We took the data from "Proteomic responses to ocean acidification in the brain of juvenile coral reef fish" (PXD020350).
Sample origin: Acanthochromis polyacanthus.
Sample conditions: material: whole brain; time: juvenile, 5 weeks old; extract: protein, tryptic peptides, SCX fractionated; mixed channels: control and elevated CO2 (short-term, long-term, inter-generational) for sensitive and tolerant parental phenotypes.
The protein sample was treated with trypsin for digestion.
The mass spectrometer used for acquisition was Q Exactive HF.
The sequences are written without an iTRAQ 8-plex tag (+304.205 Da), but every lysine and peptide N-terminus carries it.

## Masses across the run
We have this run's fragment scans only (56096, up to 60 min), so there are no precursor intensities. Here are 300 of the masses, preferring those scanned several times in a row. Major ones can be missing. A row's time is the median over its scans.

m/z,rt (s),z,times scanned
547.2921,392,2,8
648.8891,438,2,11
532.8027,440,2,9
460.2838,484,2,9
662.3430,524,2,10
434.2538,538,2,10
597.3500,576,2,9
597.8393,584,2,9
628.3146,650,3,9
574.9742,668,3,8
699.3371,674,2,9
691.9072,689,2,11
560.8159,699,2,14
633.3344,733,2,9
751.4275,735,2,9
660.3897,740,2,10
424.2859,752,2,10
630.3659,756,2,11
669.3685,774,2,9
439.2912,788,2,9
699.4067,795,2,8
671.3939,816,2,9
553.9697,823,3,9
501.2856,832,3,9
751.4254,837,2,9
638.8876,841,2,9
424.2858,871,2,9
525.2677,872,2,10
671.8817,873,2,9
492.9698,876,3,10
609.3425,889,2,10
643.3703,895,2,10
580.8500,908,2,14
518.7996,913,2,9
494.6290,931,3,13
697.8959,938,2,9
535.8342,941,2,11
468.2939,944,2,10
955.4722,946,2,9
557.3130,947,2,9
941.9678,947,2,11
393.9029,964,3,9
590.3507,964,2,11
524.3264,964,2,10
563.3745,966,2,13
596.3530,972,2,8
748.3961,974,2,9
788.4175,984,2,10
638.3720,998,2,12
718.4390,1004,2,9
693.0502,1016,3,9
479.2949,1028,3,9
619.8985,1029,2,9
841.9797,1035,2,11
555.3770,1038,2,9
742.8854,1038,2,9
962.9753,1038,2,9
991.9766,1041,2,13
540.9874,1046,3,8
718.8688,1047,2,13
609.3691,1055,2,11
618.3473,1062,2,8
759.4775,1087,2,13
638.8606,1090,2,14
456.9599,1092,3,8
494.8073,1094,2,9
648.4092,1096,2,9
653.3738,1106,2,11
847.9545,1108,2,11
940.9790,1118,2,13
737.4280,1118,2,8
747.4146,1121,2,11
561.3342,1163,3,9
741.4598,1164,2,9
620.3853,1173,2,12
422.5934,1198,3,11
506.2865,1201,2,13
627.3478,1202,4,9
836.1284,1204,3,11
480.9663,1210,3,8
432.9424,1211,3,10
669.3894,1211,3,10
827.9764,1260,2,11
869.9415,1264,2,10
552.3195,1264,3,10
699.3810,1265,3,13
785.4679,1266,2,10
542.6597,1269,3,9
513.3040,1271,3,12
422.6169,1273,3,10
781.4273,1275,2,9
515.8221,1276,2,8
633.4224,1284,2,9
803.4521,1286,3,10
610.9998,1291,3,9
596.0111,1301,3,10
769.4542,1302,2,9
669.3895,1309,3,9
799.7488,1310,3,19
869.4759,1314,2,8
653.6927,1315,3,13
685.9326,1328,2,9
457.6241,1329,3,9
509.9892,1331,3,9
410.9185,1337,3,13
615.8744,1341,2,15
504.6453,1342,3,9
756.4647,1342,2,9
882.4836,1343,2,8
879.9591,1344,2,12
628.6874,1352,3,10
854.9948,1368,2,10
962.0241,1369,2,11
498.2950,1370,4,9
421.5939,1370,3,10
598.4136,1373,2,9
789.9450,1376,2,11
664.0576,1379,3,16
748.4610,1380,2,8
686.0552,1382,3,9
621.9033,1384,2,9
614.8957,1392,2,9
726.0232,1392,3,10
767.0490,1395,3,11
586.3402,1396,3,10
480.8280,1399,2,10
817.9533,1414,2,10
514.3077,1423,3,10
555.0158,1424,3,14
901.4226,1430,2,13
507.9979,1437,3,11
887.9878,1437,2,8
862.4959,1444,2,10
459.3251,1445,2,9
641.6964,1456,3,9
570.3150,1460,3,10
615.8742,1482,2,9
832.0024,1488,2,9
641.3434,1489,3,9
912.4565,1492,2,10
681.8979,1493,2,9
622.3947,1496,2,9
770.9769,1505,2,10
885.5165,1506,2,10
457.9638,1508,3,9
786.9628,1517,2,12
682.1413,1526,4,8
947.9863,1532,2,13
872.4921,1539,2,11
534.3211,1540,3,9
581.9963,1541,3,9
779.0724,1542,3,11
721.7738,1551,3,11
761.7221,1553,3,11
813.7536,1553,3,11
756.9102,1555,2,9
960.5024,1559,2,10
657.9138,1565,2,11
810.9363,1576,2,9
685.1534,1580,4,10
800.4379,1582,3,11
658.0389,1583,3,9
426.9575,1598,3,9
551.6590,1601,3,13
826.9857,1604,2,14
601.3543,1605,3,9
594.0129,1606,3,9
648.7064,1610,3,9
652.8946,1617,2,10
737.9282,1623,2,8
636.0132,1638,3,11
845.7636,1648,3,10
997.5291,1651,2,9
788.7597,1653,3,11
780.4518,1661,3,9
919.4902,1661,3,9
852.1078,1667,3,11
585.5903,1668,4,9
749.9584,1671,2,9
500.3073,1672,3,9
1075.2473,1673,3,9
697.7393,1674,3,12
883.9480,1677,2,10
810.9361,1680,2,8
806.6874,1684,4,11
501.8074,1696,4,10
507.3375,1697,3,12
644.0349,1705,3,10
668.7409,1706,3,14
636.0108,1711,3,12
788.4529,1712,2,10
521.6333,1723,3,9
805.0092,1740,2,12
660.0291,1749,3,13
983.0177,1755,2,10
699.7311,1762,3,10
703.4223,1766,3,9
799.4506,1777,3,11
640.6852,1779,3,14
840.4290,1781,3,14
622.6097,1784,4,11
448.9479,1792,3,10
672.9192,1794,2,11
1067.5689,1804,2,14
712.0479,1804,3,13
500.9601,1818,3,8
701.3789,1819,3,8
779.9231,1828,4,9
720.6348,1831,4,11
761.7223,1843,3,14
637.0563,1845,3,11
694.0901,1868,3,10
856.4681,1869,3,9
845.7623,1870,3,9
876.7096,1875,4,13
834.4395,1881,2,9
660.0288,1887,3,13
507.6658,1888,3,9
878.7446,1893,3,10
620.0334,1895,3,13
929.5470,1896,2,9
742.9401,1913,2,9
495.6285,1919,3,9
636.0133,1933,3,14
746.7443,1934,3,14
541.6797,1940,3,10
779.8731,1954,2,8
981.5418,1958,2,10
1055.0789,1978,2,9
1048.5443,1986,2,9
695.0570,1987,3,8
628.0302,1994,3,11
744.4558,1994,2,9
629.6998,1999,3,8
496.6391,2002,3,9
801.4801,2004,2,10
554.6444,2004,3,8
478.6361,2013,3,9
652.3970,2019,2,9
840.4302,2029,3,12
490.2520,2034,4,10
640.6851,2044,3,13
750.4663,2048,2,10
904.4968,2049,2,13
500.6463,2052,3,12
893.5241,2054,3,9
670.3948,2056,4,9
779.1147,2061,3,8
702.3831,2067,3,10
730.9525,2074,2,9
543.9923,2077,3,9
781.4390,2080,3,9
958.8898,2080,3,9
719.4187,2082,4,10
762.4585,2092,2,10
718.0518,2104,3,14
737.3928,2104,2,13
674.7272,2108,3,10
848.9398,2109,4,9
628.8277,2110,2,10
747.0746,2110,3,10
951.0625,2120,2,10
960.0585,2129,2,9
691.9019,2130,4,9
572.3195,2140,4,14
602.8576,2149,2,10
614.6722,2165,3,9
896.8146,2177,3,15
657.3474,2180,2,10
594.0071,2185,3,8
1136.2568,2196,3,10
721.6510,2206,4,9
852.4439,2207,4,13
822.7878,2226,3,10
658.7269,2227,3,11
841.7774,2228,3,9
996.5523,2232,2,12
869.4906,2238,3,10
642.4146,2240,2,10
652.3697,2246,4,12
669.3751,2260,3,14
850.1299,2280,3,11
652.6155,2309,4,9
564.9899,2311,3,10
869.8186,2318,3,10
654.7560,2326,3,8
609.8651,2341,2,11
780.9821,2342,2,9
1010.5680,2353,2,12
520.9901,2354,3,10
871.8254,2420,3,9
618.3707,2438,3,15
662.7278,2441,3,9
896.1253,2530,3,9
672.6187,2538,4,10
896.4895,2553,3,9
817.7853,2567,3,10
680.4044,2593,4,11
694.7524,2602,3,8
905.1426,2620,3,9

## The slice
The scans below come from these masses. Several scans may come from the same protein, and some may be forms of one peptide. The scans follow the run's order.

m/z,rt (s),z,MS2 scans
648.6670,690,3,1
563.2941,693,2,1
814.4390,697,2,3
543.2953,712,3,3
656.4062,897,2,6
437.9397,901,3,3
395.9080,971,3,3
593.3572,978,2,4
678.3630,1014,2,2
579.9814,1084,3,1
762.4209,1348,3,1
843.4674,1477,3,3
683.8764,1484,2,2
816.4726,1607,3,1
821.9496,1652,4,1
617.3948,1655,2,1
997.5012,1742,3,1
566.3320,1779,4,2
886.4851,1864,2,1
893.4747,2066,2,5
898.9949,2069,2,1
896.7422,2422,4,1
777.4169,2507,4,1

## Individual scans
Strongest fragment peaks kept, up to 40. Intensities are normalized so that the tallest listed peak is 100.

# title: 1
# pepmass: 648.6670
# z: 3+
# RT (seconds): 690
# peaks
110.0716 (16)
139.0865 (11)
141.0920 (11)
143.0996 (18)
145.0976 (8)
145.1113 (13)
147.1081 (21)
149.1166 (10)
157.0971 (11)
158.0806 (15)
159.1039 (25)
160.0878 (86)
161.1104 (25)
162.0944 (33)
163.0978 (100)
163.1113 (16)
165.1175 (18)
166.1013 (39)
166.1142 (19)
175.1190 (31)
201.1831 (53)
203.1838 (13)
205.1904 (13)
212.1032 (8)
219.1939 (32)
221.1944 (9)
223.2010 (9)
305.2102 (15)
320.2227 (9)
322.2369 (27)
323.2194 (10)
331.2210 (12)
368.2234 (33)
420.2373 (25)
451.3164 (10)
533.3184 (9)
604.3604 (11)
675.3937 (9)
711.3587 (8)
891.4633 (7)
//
Fragment ions: y(2)^2 at 166.1142, y(1) at 175.1190, intact tag at 305.2102, y(2) at 331.2210, b(1) at 420.2373, b(2) at 533.3184, b(3) at 604.3604, b(4) at 675.3937, y(6)-NH3 at 711.3587, b(6) at 891.4633
Top hit: DIAAESPNNPNADRR
Confidence: 99%
Other possibilities: -
Source protein: Protein phosphatase 1 regulatory subunit (A0A3Q1GVQ8)

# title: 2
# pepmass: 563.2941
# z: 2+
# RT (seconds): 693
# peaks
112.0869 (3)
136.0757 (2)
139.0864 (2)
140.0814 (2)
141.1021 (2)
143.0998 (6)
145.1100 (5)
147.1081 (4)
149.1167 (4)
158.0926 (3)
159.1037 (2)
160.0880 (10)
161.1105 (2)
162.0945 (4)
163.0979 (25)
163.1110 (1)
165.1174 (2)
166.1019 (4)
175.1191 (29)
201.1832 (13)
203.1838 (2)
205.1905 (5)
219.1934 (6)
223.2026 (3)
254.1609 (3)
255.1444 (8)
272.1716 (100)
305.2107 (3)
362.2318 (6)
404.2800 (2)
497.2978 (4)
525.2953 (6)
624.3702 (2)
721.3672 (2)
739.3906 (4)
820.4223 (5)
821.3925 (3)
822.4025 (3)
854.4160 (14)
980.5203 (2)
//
Fragment ions: imm. R-NH3 at 112.0869, imm. Y at 136.0757, y(1)-NH3 at 158.0926, y(1) at 175.1191, y(2)-H2O at 254.1609, y(2)-NH3 at 255.1444, y(2) at 272.1716, intact tag at 305.2107, b(1) at 362.2318, a(2) at 497.2978, b(2) at 525.2953, b(3) at 624.3702, b(4) at 739.3906, b(5) at 854.4160
Top hit: GYVDDPR
Confidence: 99%
Other possibilities: -
Source protein: Nudix (nucleoside diphosphate linked moiety X)-type motif 9 (A0A3Q1FFI8)

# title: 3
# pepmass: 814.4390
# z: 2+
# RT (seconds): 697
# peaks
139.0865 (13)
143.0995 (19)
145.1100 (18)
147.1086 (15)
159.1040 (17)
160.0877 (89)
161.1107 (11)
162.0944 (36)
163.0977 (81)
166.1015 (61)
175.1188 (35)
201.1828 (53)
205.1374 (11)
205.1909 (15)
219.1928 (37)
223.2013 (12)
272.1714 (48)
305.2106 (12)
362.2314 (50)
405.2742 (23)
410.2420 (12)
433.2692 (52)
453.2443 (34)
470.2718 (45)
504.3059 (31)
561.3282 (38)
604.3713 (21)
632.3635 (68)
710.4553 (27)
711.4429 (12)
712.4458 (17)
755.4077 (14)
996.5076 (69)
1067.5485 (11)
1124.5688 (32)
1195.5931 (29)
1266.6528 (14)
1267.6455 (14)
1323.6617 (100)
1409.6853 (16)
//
Fragment ions: y(1) at 175.1188, intact tag at 305.2106, b(1) at 362.2314, a(2) at 405.2742, b(2) at 433.2692, y(4)-NH3 at 453.2443, y(4) at 470.2718, b(3) at 504.3059, b(4) at 561.3282, a(5) at 604.3713, b(5) at 632.3635, y(7) at 755.4077, y(10) at 996.5076, y(11) at 1067.5485, y(12) at 1124.5688, y(13) at 1195.5931, y(14) at 1266.6528, y(14) iso1 at 1267.6455
Top hit: GAAGAPGSPSTPPTR
Confidence: 99%
Other possibilities: -
Source protein: Protein phosphatase, Mg2+/Mn2+ dependent, 1H (A0A3Q1GM57)

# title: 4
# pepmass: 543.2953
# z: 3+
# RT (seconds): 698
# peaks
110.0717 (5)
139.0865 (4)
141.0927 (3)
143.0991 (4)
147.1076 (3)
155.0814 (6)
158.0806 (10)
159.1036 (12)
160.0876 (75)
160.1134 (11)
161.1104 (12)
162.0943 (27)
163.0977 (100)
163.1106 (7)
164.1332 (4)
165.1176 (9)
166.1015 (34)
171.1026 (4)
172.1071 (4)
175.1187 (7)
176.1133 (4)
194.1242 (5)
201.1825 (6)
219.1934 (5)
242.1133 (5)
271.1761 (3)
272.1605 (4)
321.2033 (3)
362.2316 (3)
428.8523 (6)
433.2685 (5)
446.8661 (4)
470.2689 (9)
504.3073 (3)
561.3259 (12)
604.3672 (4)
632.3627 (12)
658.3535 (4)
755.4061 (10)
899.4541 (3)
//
The same neutral mass as scan 3, in a different charge state and at about the same time. Recurring here: scan 3's b(1), b(2), b(3), b(4), b(5), y(1), y(4) and y(7).
Fragment ions: y(1) at 175.1187, b(1) at 362.2316, b(2) at 433.2685, y(4) at 470.2689, b(3) at 504.3073, b(4) at 561.3259, a(5) at 604.3672, b(5) at 632.3627, y(6) at 658.3535, y(7) at 755.4061, y(9) at 899.4541
Top hit: GAAGAPGSPSTPPTR
Confidence: 99%
Other possibilities: -
Source protein: Protein phosphatase, Mg2+/Mn2+ dependent, 1H (A0A3Q1GM57)

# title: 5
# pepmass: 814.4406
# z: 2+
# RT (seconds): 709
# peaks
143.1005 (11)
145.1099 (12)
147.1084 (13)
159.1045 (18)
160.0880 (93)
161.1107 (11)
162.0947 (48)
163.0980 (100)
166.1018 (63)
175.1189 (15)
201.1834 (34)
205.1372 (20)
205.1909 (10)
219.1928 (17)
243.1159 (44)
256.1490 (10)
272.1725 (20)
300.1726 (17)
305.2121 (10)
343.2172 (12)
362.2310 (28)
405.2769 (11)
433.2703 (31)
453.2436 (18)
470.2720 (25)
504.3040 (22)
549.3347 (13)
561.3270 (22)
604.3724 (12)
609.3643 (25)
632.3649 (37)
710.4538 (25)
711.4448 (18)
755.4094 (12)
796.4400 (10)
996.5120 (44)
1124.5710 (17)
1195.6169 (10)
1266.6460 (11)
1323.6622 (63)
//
Same neutral mass as scan 4, at another charge and at about the same time. The peaks in common include scan 4's b(1), b(2), b(3), b(4), b(5), y(1), y(4) and y(7).
Fragment ions: y(1) at 175.1189, intact tag at 305.2121, b(1) at 362.2310, a(2) at 405.2769, b(2) at 433.2703, y(4)-NH3 at 453.2436, y(4) at 470.2720, b(3) at 504.3040, b(4) at 561.3270, a(5) at 604.3724, b(5) at 632.3649, y(7) at 755.4094, y(10) at 996.5120, y(12) at 1124.5710, y(13) at 1195.6169, y(14) at 1266.6460
Top hit: GAAGAPGSPSTPPTR
Confidence: 99%
Other possibilities: -
Source protein: Protein phosphatase, Mg2+/Mn2+ dependent, 1H (A0A3Q1GM57)

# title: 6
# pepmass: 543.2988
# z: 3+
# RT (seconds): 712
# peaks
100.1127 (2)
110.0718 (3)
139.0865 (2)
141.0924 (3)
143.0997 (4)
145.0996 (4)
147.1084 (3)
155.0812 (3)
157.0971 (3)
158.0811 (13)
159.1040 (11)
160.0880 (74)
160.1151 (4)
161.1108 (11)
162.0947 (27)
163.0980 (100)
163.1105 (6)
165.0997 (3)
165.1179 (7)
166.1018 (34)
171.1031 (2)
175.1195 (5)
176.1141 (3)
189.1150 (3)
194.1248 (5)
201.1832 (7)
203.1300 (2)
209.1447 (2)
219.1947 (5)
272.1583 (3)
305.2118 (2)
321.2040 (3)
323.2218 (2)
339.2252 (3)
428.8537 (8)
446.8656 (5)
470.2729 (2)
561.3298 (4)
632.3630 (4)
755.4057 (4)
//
Same neutral mass as scan 5, in a different charge state and at about the same time. Recurring here: that scan's b(4), b(5), y(1), y(4) and y(7).
Fragment ions: y(1) at 175.1195, intact tag at 305.2118, y(4) at 470.2729, b(4) at 561.3298, b(5) at 632.3630, y(7) at 755.4057
Top hit: GAAGAPGSPSTPPTR
Confidence: 90%
Other possibilities: -
Source protein: Protein phosphatase, Mg2+/Mn2+ dependent, 1H (A0A3Q1GM57)

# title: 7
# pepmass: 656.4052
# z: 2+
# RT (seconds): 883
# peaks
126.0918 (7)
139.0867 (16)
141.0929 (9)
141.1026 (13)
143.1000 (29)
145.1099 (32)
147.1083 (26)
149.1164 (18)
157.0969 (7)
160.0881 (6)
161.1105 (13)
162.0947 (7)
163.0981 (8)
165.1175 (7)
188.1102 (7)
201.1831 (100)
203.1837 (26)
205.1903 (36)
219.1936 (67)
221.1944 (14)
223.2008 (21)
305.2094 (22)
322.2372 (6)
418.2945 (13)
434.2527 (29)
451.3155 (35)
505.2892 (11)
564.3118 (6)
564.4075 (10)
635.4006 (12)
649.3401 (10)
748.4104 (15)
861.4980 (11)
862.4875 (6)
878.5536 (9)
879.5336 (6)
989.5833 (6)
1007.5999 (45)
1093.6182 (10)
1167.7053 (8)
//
Fragment ions: intact tag at 305.2094, b(1) at 434.2527, y(1) at 451.3155, b(2) at 505.2892, b(4) at 649.3401, b(5) at 748.4104, b(6) at 861.4980, y(6) at 878.5536
Top hit: EASGVLK
Confidence: 99%
Other possibilities: -
Source protein: U6 snRNA-associated Sm-like protein LSm7 (A0A3Q1GGM7)

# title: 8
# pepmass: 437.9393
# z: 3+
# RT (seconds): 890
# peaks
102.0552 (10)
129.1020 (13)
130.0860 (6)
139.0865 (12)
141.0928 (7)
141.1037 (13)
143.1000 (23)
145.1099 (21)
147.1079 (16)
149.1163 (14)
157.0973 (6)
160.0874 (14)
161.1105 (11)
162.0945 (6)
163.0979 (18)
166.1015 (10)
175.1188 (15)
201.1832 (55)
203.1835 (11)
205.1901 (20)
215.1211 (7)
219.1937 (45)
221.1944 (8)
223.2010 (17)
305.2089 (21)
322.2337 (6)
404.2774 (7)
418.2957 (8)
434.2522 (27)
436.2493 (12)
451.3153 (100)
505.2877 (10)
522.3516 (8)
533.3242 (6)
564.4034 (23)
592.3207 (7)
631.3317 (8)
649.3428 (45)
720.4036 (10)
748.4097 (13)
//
The same neutral mass as scan 7, at another charge and at about the same time. The peaks in common include scan 7's b(1), b(2), b(4), b(5) and y(1).
Fragment ions: imm. E at 102.0552, intact tag at 305.2089, b(1) at 434.2522, y(1) at 451.3153, b(2) at 505.2877, y(2) at 564.4034, b(3) at 592.3207, b(4)-H2O at 631.3317, b(4) at 649.3428, b(5) at 748.4097
Top hit: EASGVLK
Confidence: 99%
Other possibilities: -
Source protein: U6 snRNA-associated Sm-like protein LSm7 (A0A3Q1GGM7)

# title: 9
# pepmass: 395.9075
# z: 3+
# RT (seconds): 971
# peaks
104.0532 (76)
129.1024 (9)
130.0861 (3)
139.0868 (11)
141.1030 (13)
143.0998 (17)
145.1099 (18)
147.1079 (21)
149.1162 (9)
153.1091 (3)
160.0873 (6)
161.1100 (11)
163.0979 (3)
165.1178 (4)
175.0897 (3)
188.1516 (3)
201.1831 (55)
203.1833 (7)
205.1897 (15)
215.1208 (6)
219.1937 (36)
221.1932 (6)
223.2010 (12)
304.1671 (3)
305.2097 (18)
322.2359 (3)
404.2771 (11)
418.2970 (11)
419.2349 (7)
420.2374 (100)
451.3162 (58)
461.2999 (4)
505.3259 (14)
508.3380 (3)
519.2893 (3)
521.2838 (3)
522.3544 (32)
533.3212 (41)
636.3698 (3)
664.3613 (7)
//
Fragment ions: no ion series assigned
Top hit: no reliable match

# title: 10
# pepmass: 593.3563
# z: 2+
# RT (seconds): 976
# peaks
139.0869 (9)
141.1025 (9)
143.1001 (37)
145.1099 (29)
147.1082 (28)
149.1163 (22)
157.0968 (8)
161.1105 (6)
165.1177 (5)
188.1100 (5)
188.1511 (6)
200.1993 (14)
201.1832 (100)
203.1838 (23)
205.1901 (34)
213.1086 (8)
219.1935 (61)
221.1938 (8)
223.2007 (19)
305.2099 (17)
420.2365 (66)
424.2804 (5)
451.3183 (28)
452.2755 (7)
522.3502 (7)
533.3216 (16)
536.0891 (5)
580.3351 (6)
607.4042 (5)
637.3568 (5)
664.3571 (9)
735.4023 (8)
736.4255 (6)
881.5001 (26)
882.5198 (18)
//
Fragment ions: intact tag at 305.2099, y(1) at 451.3183, y(2) at 522.3502, b(5) at 664.3571, b(6) at 735.4023
Top hit: SASGGAK
Confidence: 30%
Other possibilities: another sequence or form (70%)
Source protein: Bone morphogenetic protein 7 (A0A3Q1EVM1), if the peptide is right

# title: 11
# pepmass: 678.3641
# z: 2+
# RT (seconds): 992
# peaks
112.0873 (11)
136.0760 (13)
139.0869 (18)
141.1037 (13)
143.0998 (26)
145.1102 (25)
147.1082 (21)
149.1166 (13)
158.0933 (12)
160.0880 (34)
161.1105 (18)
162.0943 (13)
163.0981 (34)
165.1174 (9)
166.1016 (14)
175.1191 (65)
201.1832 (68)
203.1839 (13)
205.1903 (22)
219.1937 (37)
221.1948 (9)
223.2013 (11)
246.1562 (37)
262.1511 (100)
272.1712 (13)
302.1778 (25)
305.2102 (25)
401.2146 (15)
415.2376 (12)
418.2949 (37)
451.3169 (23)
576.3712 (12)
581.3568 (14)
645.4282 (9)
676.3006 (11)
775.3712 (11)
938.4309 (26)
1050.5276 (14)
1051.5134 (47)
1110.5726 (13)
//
Fragment ions: imm. R-NH3 at 112.0873, imm. Y at 136.0760, y(1)-NH3 at 158.0933, y(1) at 175.1191, y(2) at 262.1511, intact tag at 305.2102, b(1) at 418.2949, b(2) at 581.3568, y(7) at 676.3006, y(8) at 775.3712, y(9) at 938.4309
Top hit: LYVGNAGDSR
Confidence: 99%
Other possibilities: -
Source protein: Protein phosphatase, Mg2+/Mn2+ dependent, 1H (A0A3Q1GM57)

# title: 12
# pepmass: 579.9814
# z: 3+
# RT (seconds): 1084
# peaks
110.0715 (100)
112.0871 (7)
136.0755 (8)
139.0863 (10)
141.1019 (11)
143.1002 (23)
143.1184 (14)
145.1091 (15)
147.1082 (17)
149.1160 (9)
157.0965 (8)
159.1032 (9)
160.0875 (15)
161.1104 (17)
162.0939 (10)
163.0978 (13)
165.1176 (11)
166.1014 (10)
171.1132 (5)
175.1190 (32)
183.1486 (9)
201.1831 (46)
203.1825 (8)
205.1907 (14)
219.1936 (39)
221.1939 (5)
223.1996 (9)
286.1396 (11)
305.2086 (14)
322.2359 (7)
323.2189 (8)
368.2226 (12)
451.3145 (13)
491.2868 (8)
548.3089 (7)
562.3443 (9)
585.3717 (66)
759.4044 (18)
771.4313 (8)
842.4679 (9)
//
Fragment ions: imm. H at 110.0715, imm. R-NH3 at 112.0871, y(1) at 175.1190, intact tag at 305.2086, b(1) at 491.2868, b(2) at 548.3089, y(5) at 585.3717, b(4) at 759.4044, y(7) at 771.4313, y(8) at 842.4679
Top hit: WGPNHAADPIVTR
Confidence: 99%
Other possibilities: -
Source protein: Nudix (nucleoside diphosphate linked moiety X)-type motif 9 (A0A3Q1FFI8)

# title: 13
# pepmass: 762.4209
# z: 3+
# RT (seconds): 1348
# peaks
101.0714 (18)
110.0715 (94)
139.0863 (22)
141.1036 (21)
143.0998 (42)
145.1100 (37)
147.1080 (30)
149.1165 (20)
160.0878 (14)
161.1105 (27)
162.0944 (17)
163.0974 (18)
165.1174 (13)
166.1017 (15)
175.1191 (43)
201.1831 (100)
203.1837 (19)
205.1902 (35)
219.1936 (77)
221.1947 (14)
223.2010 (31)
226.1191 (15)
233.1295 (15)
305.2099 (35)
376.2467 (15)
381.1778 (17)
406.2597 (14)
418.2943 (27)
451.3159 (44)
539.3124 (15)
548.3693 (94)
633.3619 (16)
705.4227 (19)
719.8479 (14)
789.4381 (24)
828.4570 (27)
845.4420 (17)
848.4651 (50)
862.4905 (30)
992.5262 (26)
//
Fragment ions: imm. Q at 101.0714, imm. H at 110.0715, intact tag at 305.2099, int(EGPP) at 381.1778, b(1) at 406.2597, y(1) at 451.3159, y(2) at 548.3693, b(3) at 705.4227, b(6) at 992.5262
Top hit: TWLTEGPPADVQHPK via the M+1 peak
Confidence: 60%
Other possibilities: another sequence or form (40%)
Source protein: Protein phosphatase 1 regulatory subunit (A0A3Q1GVQ8), if the peptide is right

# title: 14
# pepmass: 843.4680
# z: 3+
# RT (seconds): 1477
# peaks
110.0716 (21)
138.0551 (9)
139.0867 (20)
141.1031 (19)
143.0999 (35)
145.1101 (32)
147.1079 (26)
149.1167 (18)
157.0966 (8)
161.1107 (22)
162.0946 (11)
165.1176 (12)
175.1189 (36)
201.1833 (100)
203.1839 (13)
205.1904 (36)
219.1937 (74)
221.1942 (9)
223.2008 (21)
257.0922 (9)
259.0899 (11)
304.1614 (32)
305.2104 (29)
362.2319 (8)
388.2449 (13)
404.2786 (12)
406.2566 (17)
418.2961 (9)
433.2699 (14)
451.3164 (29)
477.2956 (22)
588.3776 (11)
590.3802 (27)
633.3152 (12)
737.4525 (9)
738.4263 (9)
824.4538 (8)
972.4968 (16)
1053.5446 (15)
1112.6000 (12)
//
Fragment ions: y(1) at 175.1189, y(2) at 304.1614, intact tag at 305.2104, b(1) at 406.2566, b(2) at 477.2956, b(3) at 590.3802, y(5) at 633.3152, b(4) at 737.4525, y(10)^2 at 738.4263, y(8) at 972.4968, b(7) at 1053.5446
Top hit: TAIFSNDAKEPITVEER
Confidence: 99%
Other possibilities: -
Source protein: Eukaryotic translation initiation factor 3 subunit B (EIF3B, A0A3Q1EAN6)

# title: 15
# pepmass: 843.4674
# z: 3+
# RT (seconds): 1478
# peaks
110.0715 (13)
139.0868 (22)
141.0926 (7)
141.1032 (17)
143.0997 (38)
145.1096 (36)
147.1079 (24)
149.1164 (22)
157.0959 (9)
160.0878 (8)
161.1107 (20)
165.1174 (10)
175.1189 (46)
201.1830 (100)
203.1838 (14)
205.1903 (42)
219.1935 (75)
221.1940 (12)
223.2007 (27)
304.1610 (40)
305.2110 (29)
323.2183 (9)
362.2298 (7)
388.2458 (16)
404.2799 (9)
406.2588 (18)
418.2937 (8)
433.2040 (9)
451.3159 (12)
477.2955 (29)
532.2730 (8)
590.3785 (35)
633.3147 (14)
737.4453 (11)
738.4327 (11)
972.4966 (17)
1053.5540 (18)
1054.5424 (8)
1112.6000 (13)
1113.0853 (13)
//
Same precursor as scan 14 and at about the same time. Shared peaks include that scan's b(2), b(3), b(4), b(7), y(1), y(2), y(5) and y(8).
Fragment ions: y(1) at 175.1189, y(2) at 304.1610, intact tag at 305.2110, b(1) at 406.2588, y(3) at 433.2040, b(2) at 477.2955, y(4) at 532.2730, b(3) at 590.3785, y(5) at 633.3147, b(4) at 737.4453, y(8) at 972.4966, b(7) at 1053.5540
Top hit: TAIFSNDAKEPITVEER
Confidence: 99%
Other possibilities: -
Source protein: Eukaryotic translation initiation factor 3 subunit B (EIF3B, A0A3Q1EAN6)

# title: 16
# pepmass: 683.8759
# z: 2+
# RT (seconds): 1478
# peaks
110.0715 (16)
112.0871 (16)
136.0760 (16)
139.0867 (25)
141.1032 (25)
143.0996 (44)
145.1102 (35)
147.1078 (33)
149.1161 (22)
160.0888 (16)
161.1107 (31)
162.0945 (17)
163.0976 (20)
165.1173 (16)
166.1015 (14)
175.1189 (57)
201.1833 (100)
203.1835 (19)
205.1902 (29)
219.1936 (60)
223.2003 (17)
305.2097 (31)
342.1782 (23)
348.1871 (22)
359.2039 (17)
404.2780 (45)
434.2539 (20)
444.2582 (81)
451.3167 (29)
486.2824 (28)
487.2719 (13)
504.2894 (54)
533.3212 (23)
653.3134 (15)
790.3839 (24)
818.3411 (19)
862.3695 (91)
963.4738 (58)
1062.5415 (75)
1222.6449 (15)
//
Fragment ions: imm. R-NH3 at 112.0871, y(1) at 175.1189, y(3)-NH3 at 342.1782, y(3) at 359.2039, b(1) at 404.2780, y(8) at 963.4738
Top hit: VTLMQMPSR
Confidence: 90%
Other possibilities: -
Source protein: Eukaryotic translation initiation factor 3 subunit B (EIF3B, A0A3Q1EAN6)

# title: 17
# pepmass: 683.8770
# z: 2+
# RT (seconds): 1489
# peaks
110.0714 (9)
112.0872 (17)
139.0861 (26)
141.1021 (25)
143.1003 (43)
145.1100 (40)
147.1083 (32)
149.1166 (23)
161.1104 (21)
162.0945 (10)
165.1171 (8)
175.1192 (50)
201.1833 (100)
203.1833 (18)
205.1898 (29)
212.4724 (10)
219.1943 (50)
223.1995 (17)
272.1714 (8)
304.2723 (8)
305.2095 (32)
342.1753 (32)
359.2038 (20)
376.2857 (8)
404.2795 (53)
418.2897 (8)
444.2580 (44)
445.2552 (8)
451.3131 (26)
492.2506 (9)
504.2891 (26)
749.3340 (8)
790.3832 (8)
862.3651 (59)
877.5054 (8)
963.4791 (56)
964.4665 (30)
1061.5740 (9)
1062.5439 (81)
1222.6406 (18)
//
The same precursor as scan 16 and at about the same time. The peaks in common include scan 16's b(1), y(1), y(3) and y(8).
Fragment ions: imm. R-NH3 at 112.0872, y(1) at 175.1192, intact tag at 305.2095, y(3)-NH3 at 342.1753, y(3) at 359.2038, a(1) at 376.2857, b(1) at 404.2795, y(6) at 749.3340, b(5) at 877.5054, y(8) at 963.4791
Top hit: VTLMQMPSR
Confidence: 99%
Other possibilities: -
Source protein: Eukaryotic translation initiation factor 3 subunit B (EIF3B, A0A3Q1EAN6)

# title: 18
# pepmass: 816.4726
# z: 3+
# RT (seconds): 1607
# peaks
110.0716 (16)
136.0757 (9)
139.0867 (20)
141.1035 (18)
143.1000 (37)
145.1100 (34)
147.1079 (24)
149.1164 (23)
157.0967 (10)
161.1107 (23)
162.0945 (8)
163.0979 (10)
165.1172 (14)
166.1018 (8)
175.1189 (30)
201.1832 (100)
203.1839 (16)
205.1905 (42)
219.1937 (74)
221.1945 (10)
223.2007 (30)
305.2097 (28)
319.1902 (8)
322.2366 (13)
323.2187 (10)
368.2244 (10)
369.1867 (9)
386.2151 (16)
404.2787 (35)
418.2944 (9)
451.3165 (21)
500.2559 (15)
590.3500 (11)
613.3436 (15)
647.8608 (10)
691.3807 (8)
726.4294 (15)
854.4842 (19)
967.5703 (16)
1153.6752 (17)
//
Fragment ions: y(1) at 175.1189, y(3)-NH3 at 369.1867, y(3) at 386.2151, b(1) at 404.2787, y(4) at 500.2559, b(5)^2 at 590.3500, y(5) at 613.3436, b(6)^2 at 647.8608, b(7)^2 at 691.3807, y(6) at 726.4294, y(7) at 854.4842, y(8) at 967.5703, y(10) at 1153.6752
Top hit: VKNNDDSVIQLLNPNR
Confidence: 90%
Other possibilities: -
Source protein: Cell adhesion molecule 1 (A0A3Q1FKV4)

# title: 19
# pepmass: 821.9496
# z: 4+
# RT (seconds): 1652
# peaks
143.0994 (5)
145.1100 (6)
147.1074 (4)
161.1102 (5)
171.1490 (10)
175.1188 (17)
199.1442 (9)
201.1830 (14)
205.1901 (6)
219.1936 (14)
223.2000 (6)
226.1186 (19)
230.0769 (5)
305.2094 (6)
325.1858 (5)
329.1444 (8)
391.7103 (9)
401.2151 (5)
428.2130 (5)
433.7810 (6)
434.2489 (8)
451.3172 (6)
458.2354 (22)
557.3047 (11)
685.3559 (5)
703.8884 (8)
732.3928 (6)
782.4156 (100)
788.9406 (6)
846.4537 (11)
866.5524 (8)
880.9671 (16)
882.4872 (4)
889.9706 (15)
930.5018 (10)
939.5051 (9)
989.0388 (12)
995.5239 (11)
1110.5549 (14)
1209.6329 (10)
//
Fragment ions: int(VV-CO) at 171.1490, y(1) at 175.1188, int(VV) at 199.1442, int(PQ) at 226.1186, int(DN) at 230.0769, intact tag at 305.2094, int(VPQ) at 325.1858, int(QEA) at 329.1444, y(7)^2 at 391.7103, y(3) at 401.2151, int(VVDN) at 428.2130, b(2)^2 at 433.7810, y(4) at 458.2354, y(5) at 557.3047, y(6) at 685.3559, b(7)^2 at 703.8884, b(8)^2 at 732.3928, y(7) at 782.4156, b(9)^2 at 788.9406, b(10)^2 at 846.4537, b(2) at 866.5524, b(11)-H2O^2 at 880.9671, b(11)^2 at 889.9706, b(12)-H2O^2 at 930.5018, b(12)^2 at 939.5051, b(13)^2 at 989.0388, y(9) at 995.5239, y(10) at 1110.5549
Top hit: EKPQEADGIDSVVVVDNVPQVGPER
Confidence: 90%
Other possibilities: -
Source protein: Eukaryotic translation initiation factor 3 subunit B (EIF3B, A0A3Q1EAN6)

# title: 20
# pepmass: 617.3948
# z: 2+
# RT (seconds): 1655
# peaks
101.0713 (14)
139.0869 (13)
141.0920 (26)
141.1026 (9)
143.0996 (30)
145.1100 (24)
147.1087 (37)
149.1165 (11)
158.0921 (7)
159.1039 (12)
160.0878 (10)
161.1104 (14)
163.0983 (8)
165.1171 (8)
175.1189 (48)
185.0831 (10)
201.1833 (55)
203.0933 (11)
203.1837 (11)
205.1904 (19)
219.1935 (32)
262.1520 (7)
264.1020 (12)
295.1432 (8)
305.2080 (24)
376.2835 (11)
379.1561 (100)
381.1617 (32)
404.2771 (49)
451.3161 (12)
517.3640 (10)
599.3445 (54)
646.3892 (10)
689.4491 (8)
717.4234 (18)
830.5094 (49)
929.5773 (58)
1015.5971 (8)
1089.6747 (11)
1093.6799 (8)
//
Fragment ions: y(1)-NH3 at 158.0921, y(1) at 175.1189, a(1) at 376.2835, b(1) at 404.2771, b(2) at 517.3640, y(6) at 646.3892, b(4) at 689.4491, y(7) at 717.4234, y(8) at 830.5094
Top hit: VLATIGVTR
Confidence: 99%
Other possibilities: -
Source protein: Protein phosphatase, Mg2+/Mn2+ dependent, 1H (A0A3Q1GM57)

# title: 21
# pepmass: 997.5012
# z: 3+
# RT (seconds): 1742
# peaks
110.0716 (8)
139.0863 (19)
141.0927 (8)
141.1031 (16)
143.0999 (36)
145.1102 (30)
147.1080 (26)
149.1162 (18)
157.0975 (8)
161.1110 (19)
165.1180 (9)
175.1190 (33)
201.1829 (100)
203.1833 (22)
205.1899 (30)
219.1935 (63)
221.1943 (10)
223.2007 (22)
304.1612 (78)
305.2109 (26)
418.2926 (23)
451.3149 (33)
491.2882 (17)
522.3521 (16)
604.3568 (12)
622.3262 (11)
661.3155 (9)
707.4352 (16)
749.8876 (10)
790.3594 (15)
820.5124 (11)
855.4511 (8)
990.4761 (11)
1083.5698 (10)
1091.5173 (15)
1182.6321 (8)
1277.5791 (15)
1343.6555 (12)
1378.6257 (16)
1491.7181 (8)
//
Fragment ions: y(1) at 175.1190, y(2) at 304.1612, intact tag at 305.2109, b(1) at 491.2882, b(2) at 622.3262, y(5) at 661.3155, b(7)^2 at 749.8876, y(6) at 790.3594, y(8) at 990.4761, y(9) at 1091.5173, y(11) at 1277.5791, b(18)^2 at 1343.6555, y(12) at 1378.6257, y(13) at 1491.7181
Top hit: WMKGEEELTGETTVEEIDER via the M+1 peak
Confidence: 99%
Other possibilities: -
Source protein: Cell adhesion molecule 1 (A0A3Q1FKV4)

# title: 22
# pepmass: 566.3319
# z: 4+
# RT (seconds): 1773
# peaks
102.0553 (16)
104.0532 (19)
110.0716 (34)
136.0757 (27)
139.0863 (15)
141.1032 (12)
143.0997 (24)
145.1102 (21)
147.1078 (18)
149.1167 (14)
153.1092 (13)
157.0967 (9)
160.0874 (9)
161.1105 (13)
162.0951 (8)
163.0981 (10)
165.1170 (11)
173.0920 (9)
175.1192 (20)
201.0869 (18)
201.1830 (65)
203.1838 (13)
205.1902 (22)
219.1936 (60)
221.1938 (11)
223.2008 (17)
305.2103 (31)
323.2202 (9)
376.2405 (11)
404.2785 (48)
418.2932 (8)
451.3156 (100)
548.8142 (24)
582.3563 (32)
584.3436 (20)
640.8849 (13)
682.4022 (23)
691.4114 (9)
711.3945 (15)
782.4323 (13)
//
Fragment ions: imm. E at 102.0553, imm. M at 104.0532, intact tag at 305.2103, b(1) at 404.2785, y(1) at 451.3156, b(7)^2 at 548.8142, y(2) at 582.3563, b(8)^2 at 584.3436, b(9)^2 at 640.8849, b(10)-H2O^2 at 682.4022, b(10)^2 at 691.4114, y(3) at 711.3945, y(4) at 782.4323
Top hit: VPRPVQDALTVAEMK
Confidence: 99%
Other possibilities: -
Source protein: Hypoxia up-regulated protein 1 (A0A3Q1EFN5)

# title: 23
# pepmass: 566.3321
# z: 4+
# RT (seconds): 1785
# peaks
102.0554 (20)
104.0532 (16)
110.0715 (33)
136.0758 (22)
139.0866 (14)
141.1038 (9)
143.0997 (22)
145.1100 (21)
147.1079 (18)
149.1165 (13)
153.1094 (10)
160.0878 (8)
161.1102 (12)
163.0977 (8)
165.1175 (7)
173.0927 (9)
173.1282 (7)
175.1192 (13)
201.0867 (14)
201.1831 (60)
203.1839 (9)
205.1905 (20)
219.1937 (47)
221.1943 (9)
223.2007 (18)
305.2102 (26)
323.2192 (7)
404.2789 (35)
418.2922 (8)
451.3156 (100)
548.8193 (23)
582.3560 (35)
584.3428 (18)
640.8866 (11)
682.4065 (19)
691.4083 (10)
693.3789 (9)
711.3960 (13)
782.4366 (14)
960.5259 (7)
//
The same precursor as scan 22 and at about the same time. The peaks in common include that scan's b(7)^2, b(8)^2, b(9)^2, b(10)^2, y(1), y(2), y(3) and y(4).
Fragment ions: imm. E at 102.0554, imm. M at 104.0532, intact tag at 305.2102, b(1) at 404.2789, y(1) at 451.3156, b(7)^2 at 548.8193, y(2) at 582.3560, b(8)^2 at 584.3428, b(9)^2 at 640.8866, b(10)-H2O^2 at 682.4065, b(10)^2 at 691.4083, y(3)-H2O at 693.3789, y(3) at 711.3960, y(4) at 782.4366
Top hit: VPRPVQDALTVAEMK
Confidence: 99%
Other possibilities: -
Source protein: Hypoxia up-regulated protein 1 (A0A3Q1EFN5)

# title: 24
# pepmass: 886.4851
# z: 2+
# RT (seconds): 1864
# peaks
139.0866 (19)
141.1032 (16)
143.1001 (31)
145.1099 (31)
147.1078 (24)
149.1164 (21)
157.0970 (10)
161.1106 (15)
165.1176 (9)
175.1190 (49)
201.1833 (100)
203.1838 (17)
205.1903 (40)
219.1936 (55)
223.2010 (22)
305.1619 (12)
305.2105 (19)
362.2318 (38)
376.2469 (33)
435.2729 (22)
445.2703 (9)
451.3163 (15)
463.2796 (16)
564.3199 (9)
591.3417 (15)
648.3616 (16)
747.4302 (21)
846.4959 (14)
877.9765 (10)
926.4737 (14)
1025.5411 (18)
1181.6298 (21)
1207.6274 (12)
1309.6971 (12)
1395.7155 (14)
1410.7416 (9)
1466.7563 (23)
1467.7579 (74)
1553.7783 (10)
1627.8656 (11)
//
Fragment ions: y(1) at 175.1190, y(2)-NH3 at 305.1619, intact tag at 305.2105, b(1) at 362.2318, y(3) at 435.2729, b(2)-H2O at 445.2703, b(2) at 463.2796, y(4) at 564.3199, b(3) at 591.3417, b(4) at 648.3616, b(5) at 747.4302, b(6) at 846.4959, precursor-NH3^2 at 877.9765, y(7) at 926.4737, y(8) at 1025.5411, y(10) at 1181.6298, y(11) at 1309.6971, y(12) at 1410.7416
Top hit: GTQGVVTNFEIFR
Confidence: 99%
Other possibilities: -
Source protein: Eukaryotic translation initiation factor 3 subunit B (EIF3B, A0A3Q1EAN6)

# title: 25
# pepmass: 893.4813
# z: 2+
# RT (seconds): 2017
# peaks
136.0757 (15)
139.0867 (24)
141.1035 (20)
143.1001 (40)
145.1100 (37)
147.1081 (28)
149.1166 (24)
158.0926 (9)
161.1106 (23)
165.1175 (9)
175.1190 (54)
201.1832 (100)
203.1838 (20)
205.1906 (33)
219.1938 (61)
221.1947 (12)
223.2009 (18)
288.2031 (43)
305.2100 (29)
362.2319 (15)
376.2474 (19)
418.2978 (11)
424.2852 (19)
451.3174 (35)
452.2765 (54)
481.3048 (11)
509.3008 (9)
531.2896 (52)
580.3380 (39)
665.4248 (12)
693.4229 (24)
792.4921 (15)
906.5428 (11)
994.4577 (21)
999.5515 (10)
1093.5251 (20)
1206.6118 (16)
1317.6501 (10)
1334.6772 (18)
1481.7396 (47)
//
Fragment ions: y(1)-NH3 at 158.0926, y(1) at 175.1190, y(2) at 288.2031, intact tag at 305.2100, a(1) at 424.2852, b(1) at 452.2765, y(4) at 531.2896, b(2) at 580.3380, a(3) at 665.4248, b(3) at 693.4229, b(4) at 792.4921, b(5) at 906.5428, y(8) at 994.4577, y(9) at 1093.5251, y(10) at 1206.6118, y(11)-NH3 at 1317.6501, y(11) at 1334.6772
Top hit: FQLVNFSDNELR
Confidence: 90%
Other possibilities: -
Source protein: Cell adhesion molecule 1 (A0A3Q1FKV4)

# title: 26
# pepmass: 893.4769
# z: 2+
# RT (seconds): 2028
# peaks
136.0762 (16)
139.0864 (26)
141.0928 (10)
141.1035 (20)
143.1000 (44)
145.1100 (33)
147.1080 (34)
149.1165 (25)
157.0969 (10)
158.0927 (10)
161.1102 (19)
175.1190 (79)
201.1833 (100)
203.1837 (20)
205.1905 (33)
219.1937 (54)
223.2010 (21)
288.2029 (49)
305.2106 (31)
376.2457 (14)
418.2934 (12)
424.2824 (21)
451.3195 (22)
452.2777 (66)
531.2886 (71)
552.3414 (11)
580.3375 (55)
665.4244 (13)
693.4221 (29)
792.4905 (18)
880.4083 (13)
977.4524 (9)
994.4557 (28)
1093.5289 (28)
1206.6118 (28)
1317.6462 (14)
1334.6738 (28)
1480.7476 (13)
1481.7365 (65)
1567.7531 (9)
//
Same precursor as scan 25 and at about the same time. Recurring here: that scan's b(4), y(1), y(2), y(4), y(8), y(9), y(10) and y(11).
Fragment ions: y(1)-NH3 at 158.0927, y(1) at 175.1190, y(2) at 288.2029, intact tag at 305.2106, a(1) at 424.2824, b(1) at 452.2777, y(4) at 531.2886, a(2) at 552.3414, b(2) at 580.3375, a(3) at 665.4244, b(3) at 693.4221, b(4) at 792.4905, y(7) at 880.4083, y(8) at 994.4557, y(9) at 1093.5289, y(10) at 1206.6118, y(11)-NH3 at 1317.6462, y(11) at 1334.6738, b(10)-H2O at 1480.7476, b(10)-NH3 at 1481.7365
Top hit: FQLVNFSDNELR
Confidence: 99%
Other possibilities: -
Source protein: Cell adhesion molecule 1 (A0A3Q1FKV4)

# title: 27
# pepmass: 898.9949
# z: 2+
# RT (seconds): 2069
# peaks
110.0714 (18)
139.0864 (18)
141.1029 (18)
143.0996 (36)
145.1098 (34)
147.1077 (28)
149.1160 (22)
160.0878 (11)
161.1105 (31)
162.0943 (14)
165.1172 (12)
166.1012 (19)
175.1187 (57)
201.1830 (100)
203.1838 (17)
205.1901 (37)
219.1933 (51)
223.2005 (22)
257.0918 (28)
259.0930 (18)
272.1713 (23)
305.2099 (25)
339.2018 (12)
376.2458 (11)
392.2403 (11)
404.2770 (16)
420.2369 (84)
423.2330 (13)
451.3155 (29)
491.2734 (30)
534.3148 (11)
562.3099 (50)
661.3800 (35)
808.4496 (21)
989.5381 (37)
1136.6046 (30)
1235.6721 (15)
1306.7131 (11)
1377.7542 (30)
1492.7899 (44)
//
Fragment ions: y(1) at 175.1187, intact tag at 305.2099, int(PIQ) at 339.2018, a(1) at 392.2403, b(1) at 420.2369, y(3) at 423.2330, b(2) at 491.2734, a(3) at 534.3148, b(3) at 562.3099, b(4) at 661.3800, b(5) at 808.4496, y(8) at 989.5381, y(9) at 1136.6046, y(10) at 1235.6721, y(11) at 1306.7131, y(12) at 1377.7542
Top hit: DAAVFPIQVEFTR
Confidence: 99%
Other possibilities: -
Source protein: Hypoxia up-regulated protein 1 (A0A3Q1EFN5)

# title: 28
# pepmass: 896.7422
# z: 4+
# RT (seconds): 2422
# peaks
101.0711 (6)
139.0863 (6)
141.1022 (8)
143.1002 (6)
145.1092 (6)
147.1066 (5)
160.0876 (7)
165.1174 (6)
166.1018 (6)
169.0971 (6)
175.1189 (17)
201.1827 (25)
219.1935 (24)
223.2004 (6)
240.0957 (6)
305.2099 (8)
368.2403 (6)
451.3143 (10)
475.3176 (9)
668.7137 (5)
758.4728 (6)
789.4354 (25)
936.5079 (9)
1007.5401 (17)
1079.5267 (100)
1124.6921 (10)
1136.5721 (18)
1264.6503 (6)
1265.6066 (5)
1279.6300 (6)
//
Fragment ions: imm. Q at 101.0711, int(PA-CO) at 141.1022, int(PA) at 169.0971, y(1) at 175.1189, intact tag at 305.2099, b(2) at 475.3176, int(PIKD) at 758.4728, b(5) at 789.4354, b(6) at 936.5079, b(7) at 1007.5401, y(9) at 1079.5267, b(8) at 1136.5721, b(9) at 1264.6503, y(11) at 1279.6300
Top hit: GLAQDFAEQPIKDAVITVPAFFNQAER
Confidence: 90%
Other possibilities: -
Source protein: Hypoxia up-regulated protein 1 (A0A3Q1EFN5)

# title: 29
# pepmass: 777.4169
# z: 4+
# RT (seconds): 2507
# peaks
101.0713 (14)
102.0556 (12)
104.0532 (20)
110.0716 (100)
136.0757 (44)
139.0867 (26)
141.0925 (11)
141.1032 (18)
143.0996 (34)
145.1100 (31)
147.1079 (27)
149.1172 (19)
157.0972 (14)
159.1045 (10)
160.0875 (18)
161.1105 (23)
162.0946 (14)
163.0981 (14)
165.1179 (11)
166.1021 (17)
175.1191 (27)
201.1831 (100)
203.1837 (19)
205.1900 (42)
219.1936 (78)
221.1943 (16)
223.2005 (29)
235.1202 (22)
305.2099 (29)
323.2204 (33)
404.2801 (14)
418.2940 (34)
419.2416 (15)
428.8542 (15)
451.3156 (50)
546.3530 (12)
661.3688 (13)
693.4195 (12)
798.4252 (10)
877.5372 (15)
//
Fragment ions: imm. Q at 101.0713, imm. E at 102.0556, imm. M at 104.0532, imm. H at 110.0716, imm. Y at 136.0757, y(1) at 175.1191, intact tag at 305.2099, b(1) at 418.2940, y(3) at 419.2416, b(2) at 546.3530, y(5) at 661.3688, b(3) at 693.4195, y(6) at 798.4252, b(5) at 877.5372
Top hit: LQFLAYMQPHLLGNEFTHLEFPR via the M+1 peak
Confidence: 80%
Other possibilities: another sequence or form (20%)
Source protein: Protein phosphatase, Mg2+/Mn2+ dependent, 1H (A0A3Q1GM57), if the peptide is right

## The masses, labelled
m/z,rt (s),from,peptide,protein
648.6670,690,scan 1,DIAAESPNNPNADRR,Protein phosphatase 1 regulatory subunit (A0A3Q1GVQ8)
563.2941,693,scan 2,GYVDDPR,Nudix (nucleoside diphosphate linked moiety X)-type motif 9 (A0A3Q1FFI8)
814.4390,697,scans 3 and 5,GAAGAPGSPSTPPTR,"Protein phosphatase, Mg2+/Mn2+ dependent, 1H (A0A3Q1GM57)"
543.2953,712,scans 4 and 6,GAAGAPGSPSTPPTR,"Protein phosphatase, Mg2+/Mn2+ dependent, 1H (A0A3Q1GM57)"
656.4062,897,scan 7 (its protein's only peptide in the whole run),EASGVLK,U6 snRNA-associated Sm-like protein LSm7 (A0A3Q1GGM7) (rests on one peptide)
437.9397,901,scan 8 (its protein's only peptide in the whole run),EASGVLK,U6 snRNA-associated Sm-like protein LSm7 (A0A3Q1GGM7) (rests on one peptide)
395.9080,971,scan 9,no label,-
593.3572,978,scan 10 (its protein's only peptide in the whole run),SASGGAK (only a guess),"Bone morphogenetic protein 7 (A0A3Q1EVM1), if the peptide is right (rests on one peptide)"
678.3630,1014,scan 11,LYVGNAGDSR,"Protein phosphatase, Mg2+/Mn2+ dependent, 1H (A0A3Q1GM57)"
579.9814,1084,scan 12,WGPNHAADPIVTR,Nudix (nucleoside diphosphate linked moiety X)-type motif 9 (A0A3Q1FFI8)
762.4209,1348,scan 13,TWLTEGPPADVQHPK via the M+1 peak (uncertain),"Protein phosphatase 1 regulatory subunit (A0A3Q1GVQ8), if the peptide is right"
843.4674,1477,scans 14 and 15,TAIFSNDAKEPITVEER,EIF3B
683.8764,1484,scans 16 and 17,VTLMQMPSR,EIF3B
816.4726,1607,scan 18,VKNNDDSVIQLLNPNR,Cell adhesion molecule 1 (A0A3Q1FKV4)
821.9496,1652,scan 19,EKPQEADGIDSVVVVDNVPQVGPER,EIF3B
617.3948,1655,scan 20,VLATIGVTR,"Protein phosphatase, Mg2+/Mn2+ dependent, 1H (A0A3Q1GM57)"
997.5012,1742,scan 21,WMKGEEELTGETTVEEIDER via the M+1 peak,Cell adhesion molecule 1 (A0A3Q1FKV4)
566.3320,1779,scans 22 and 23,VPRPVQDALTVAEMK,Hypoxia up-regulated protein 1 (A0A3Q1EFN5)
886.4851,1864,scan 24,GTQGVVTNFEIFR,EIF3B
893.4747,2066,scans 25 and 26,FQLVNFSDNELR,Cell adhesion molecule 1 (A0A3Q1FKV4)
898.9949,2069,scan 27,DAAVFPIQVEFTR,Hypoxia up-regulated protein 1 (A0A3Q1EFN5)
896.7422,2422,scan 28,GLAQDFAEQPIKDAVITVPAFFNQAER,Hypoxia up-regulated protein 1 (A0A3Q1EFN5)
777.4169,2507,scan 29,LQFLAYMQPHLLGNEFTHLEFPR via the M+1 peak (uncertain),"Protein phosphatase, Mg2+/Mn2+ dependent, 1H (A0A3Q1GM57), if the peptide is right"

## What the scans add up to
- Scans 2 and 12: 2 peptides of Nudix (nucleoside diphosphate linked moiety X)-type motif 9 (A0A3Q1FFI8). These scans cover residues 205-217 and 307-313 of its 382 residues.
- Scans 3, 4, 5, 6, 11 and 20: 3 peptides of Protein phosphatase, Mg2+/Mn2+ dependent, 1H (A0A3Q1GM57). These scans cover residues 214-228, 281-290 and 382-390 of its 514 residues. Scan 29 may belong here too.
- Scans 14, 15, 16, 17, 19 and 24: 4 peptides of Eukaryotic translation initiation factor 3 subunit B (EIF3B, A0A3Q1EAN6). These scans cover residues 42-66, 183-199, 360-368 and 403-415 of its 680 residues.
- Scans 18, 21, 25 and 26: 3 peptides of Cell adhesion molecule 1 (A0A3Q1FKV4). These scans cover residues 57-72, 88-99 and 170-189 of its 420 residues.
- Scans 22, 23, 27 and 28: 3 peptides of Hypoxia up-regulated protein 1 (A0A3Q1EFN5). These scans cover residues 152-178, 350-364 and 430-442 of its 951 residues.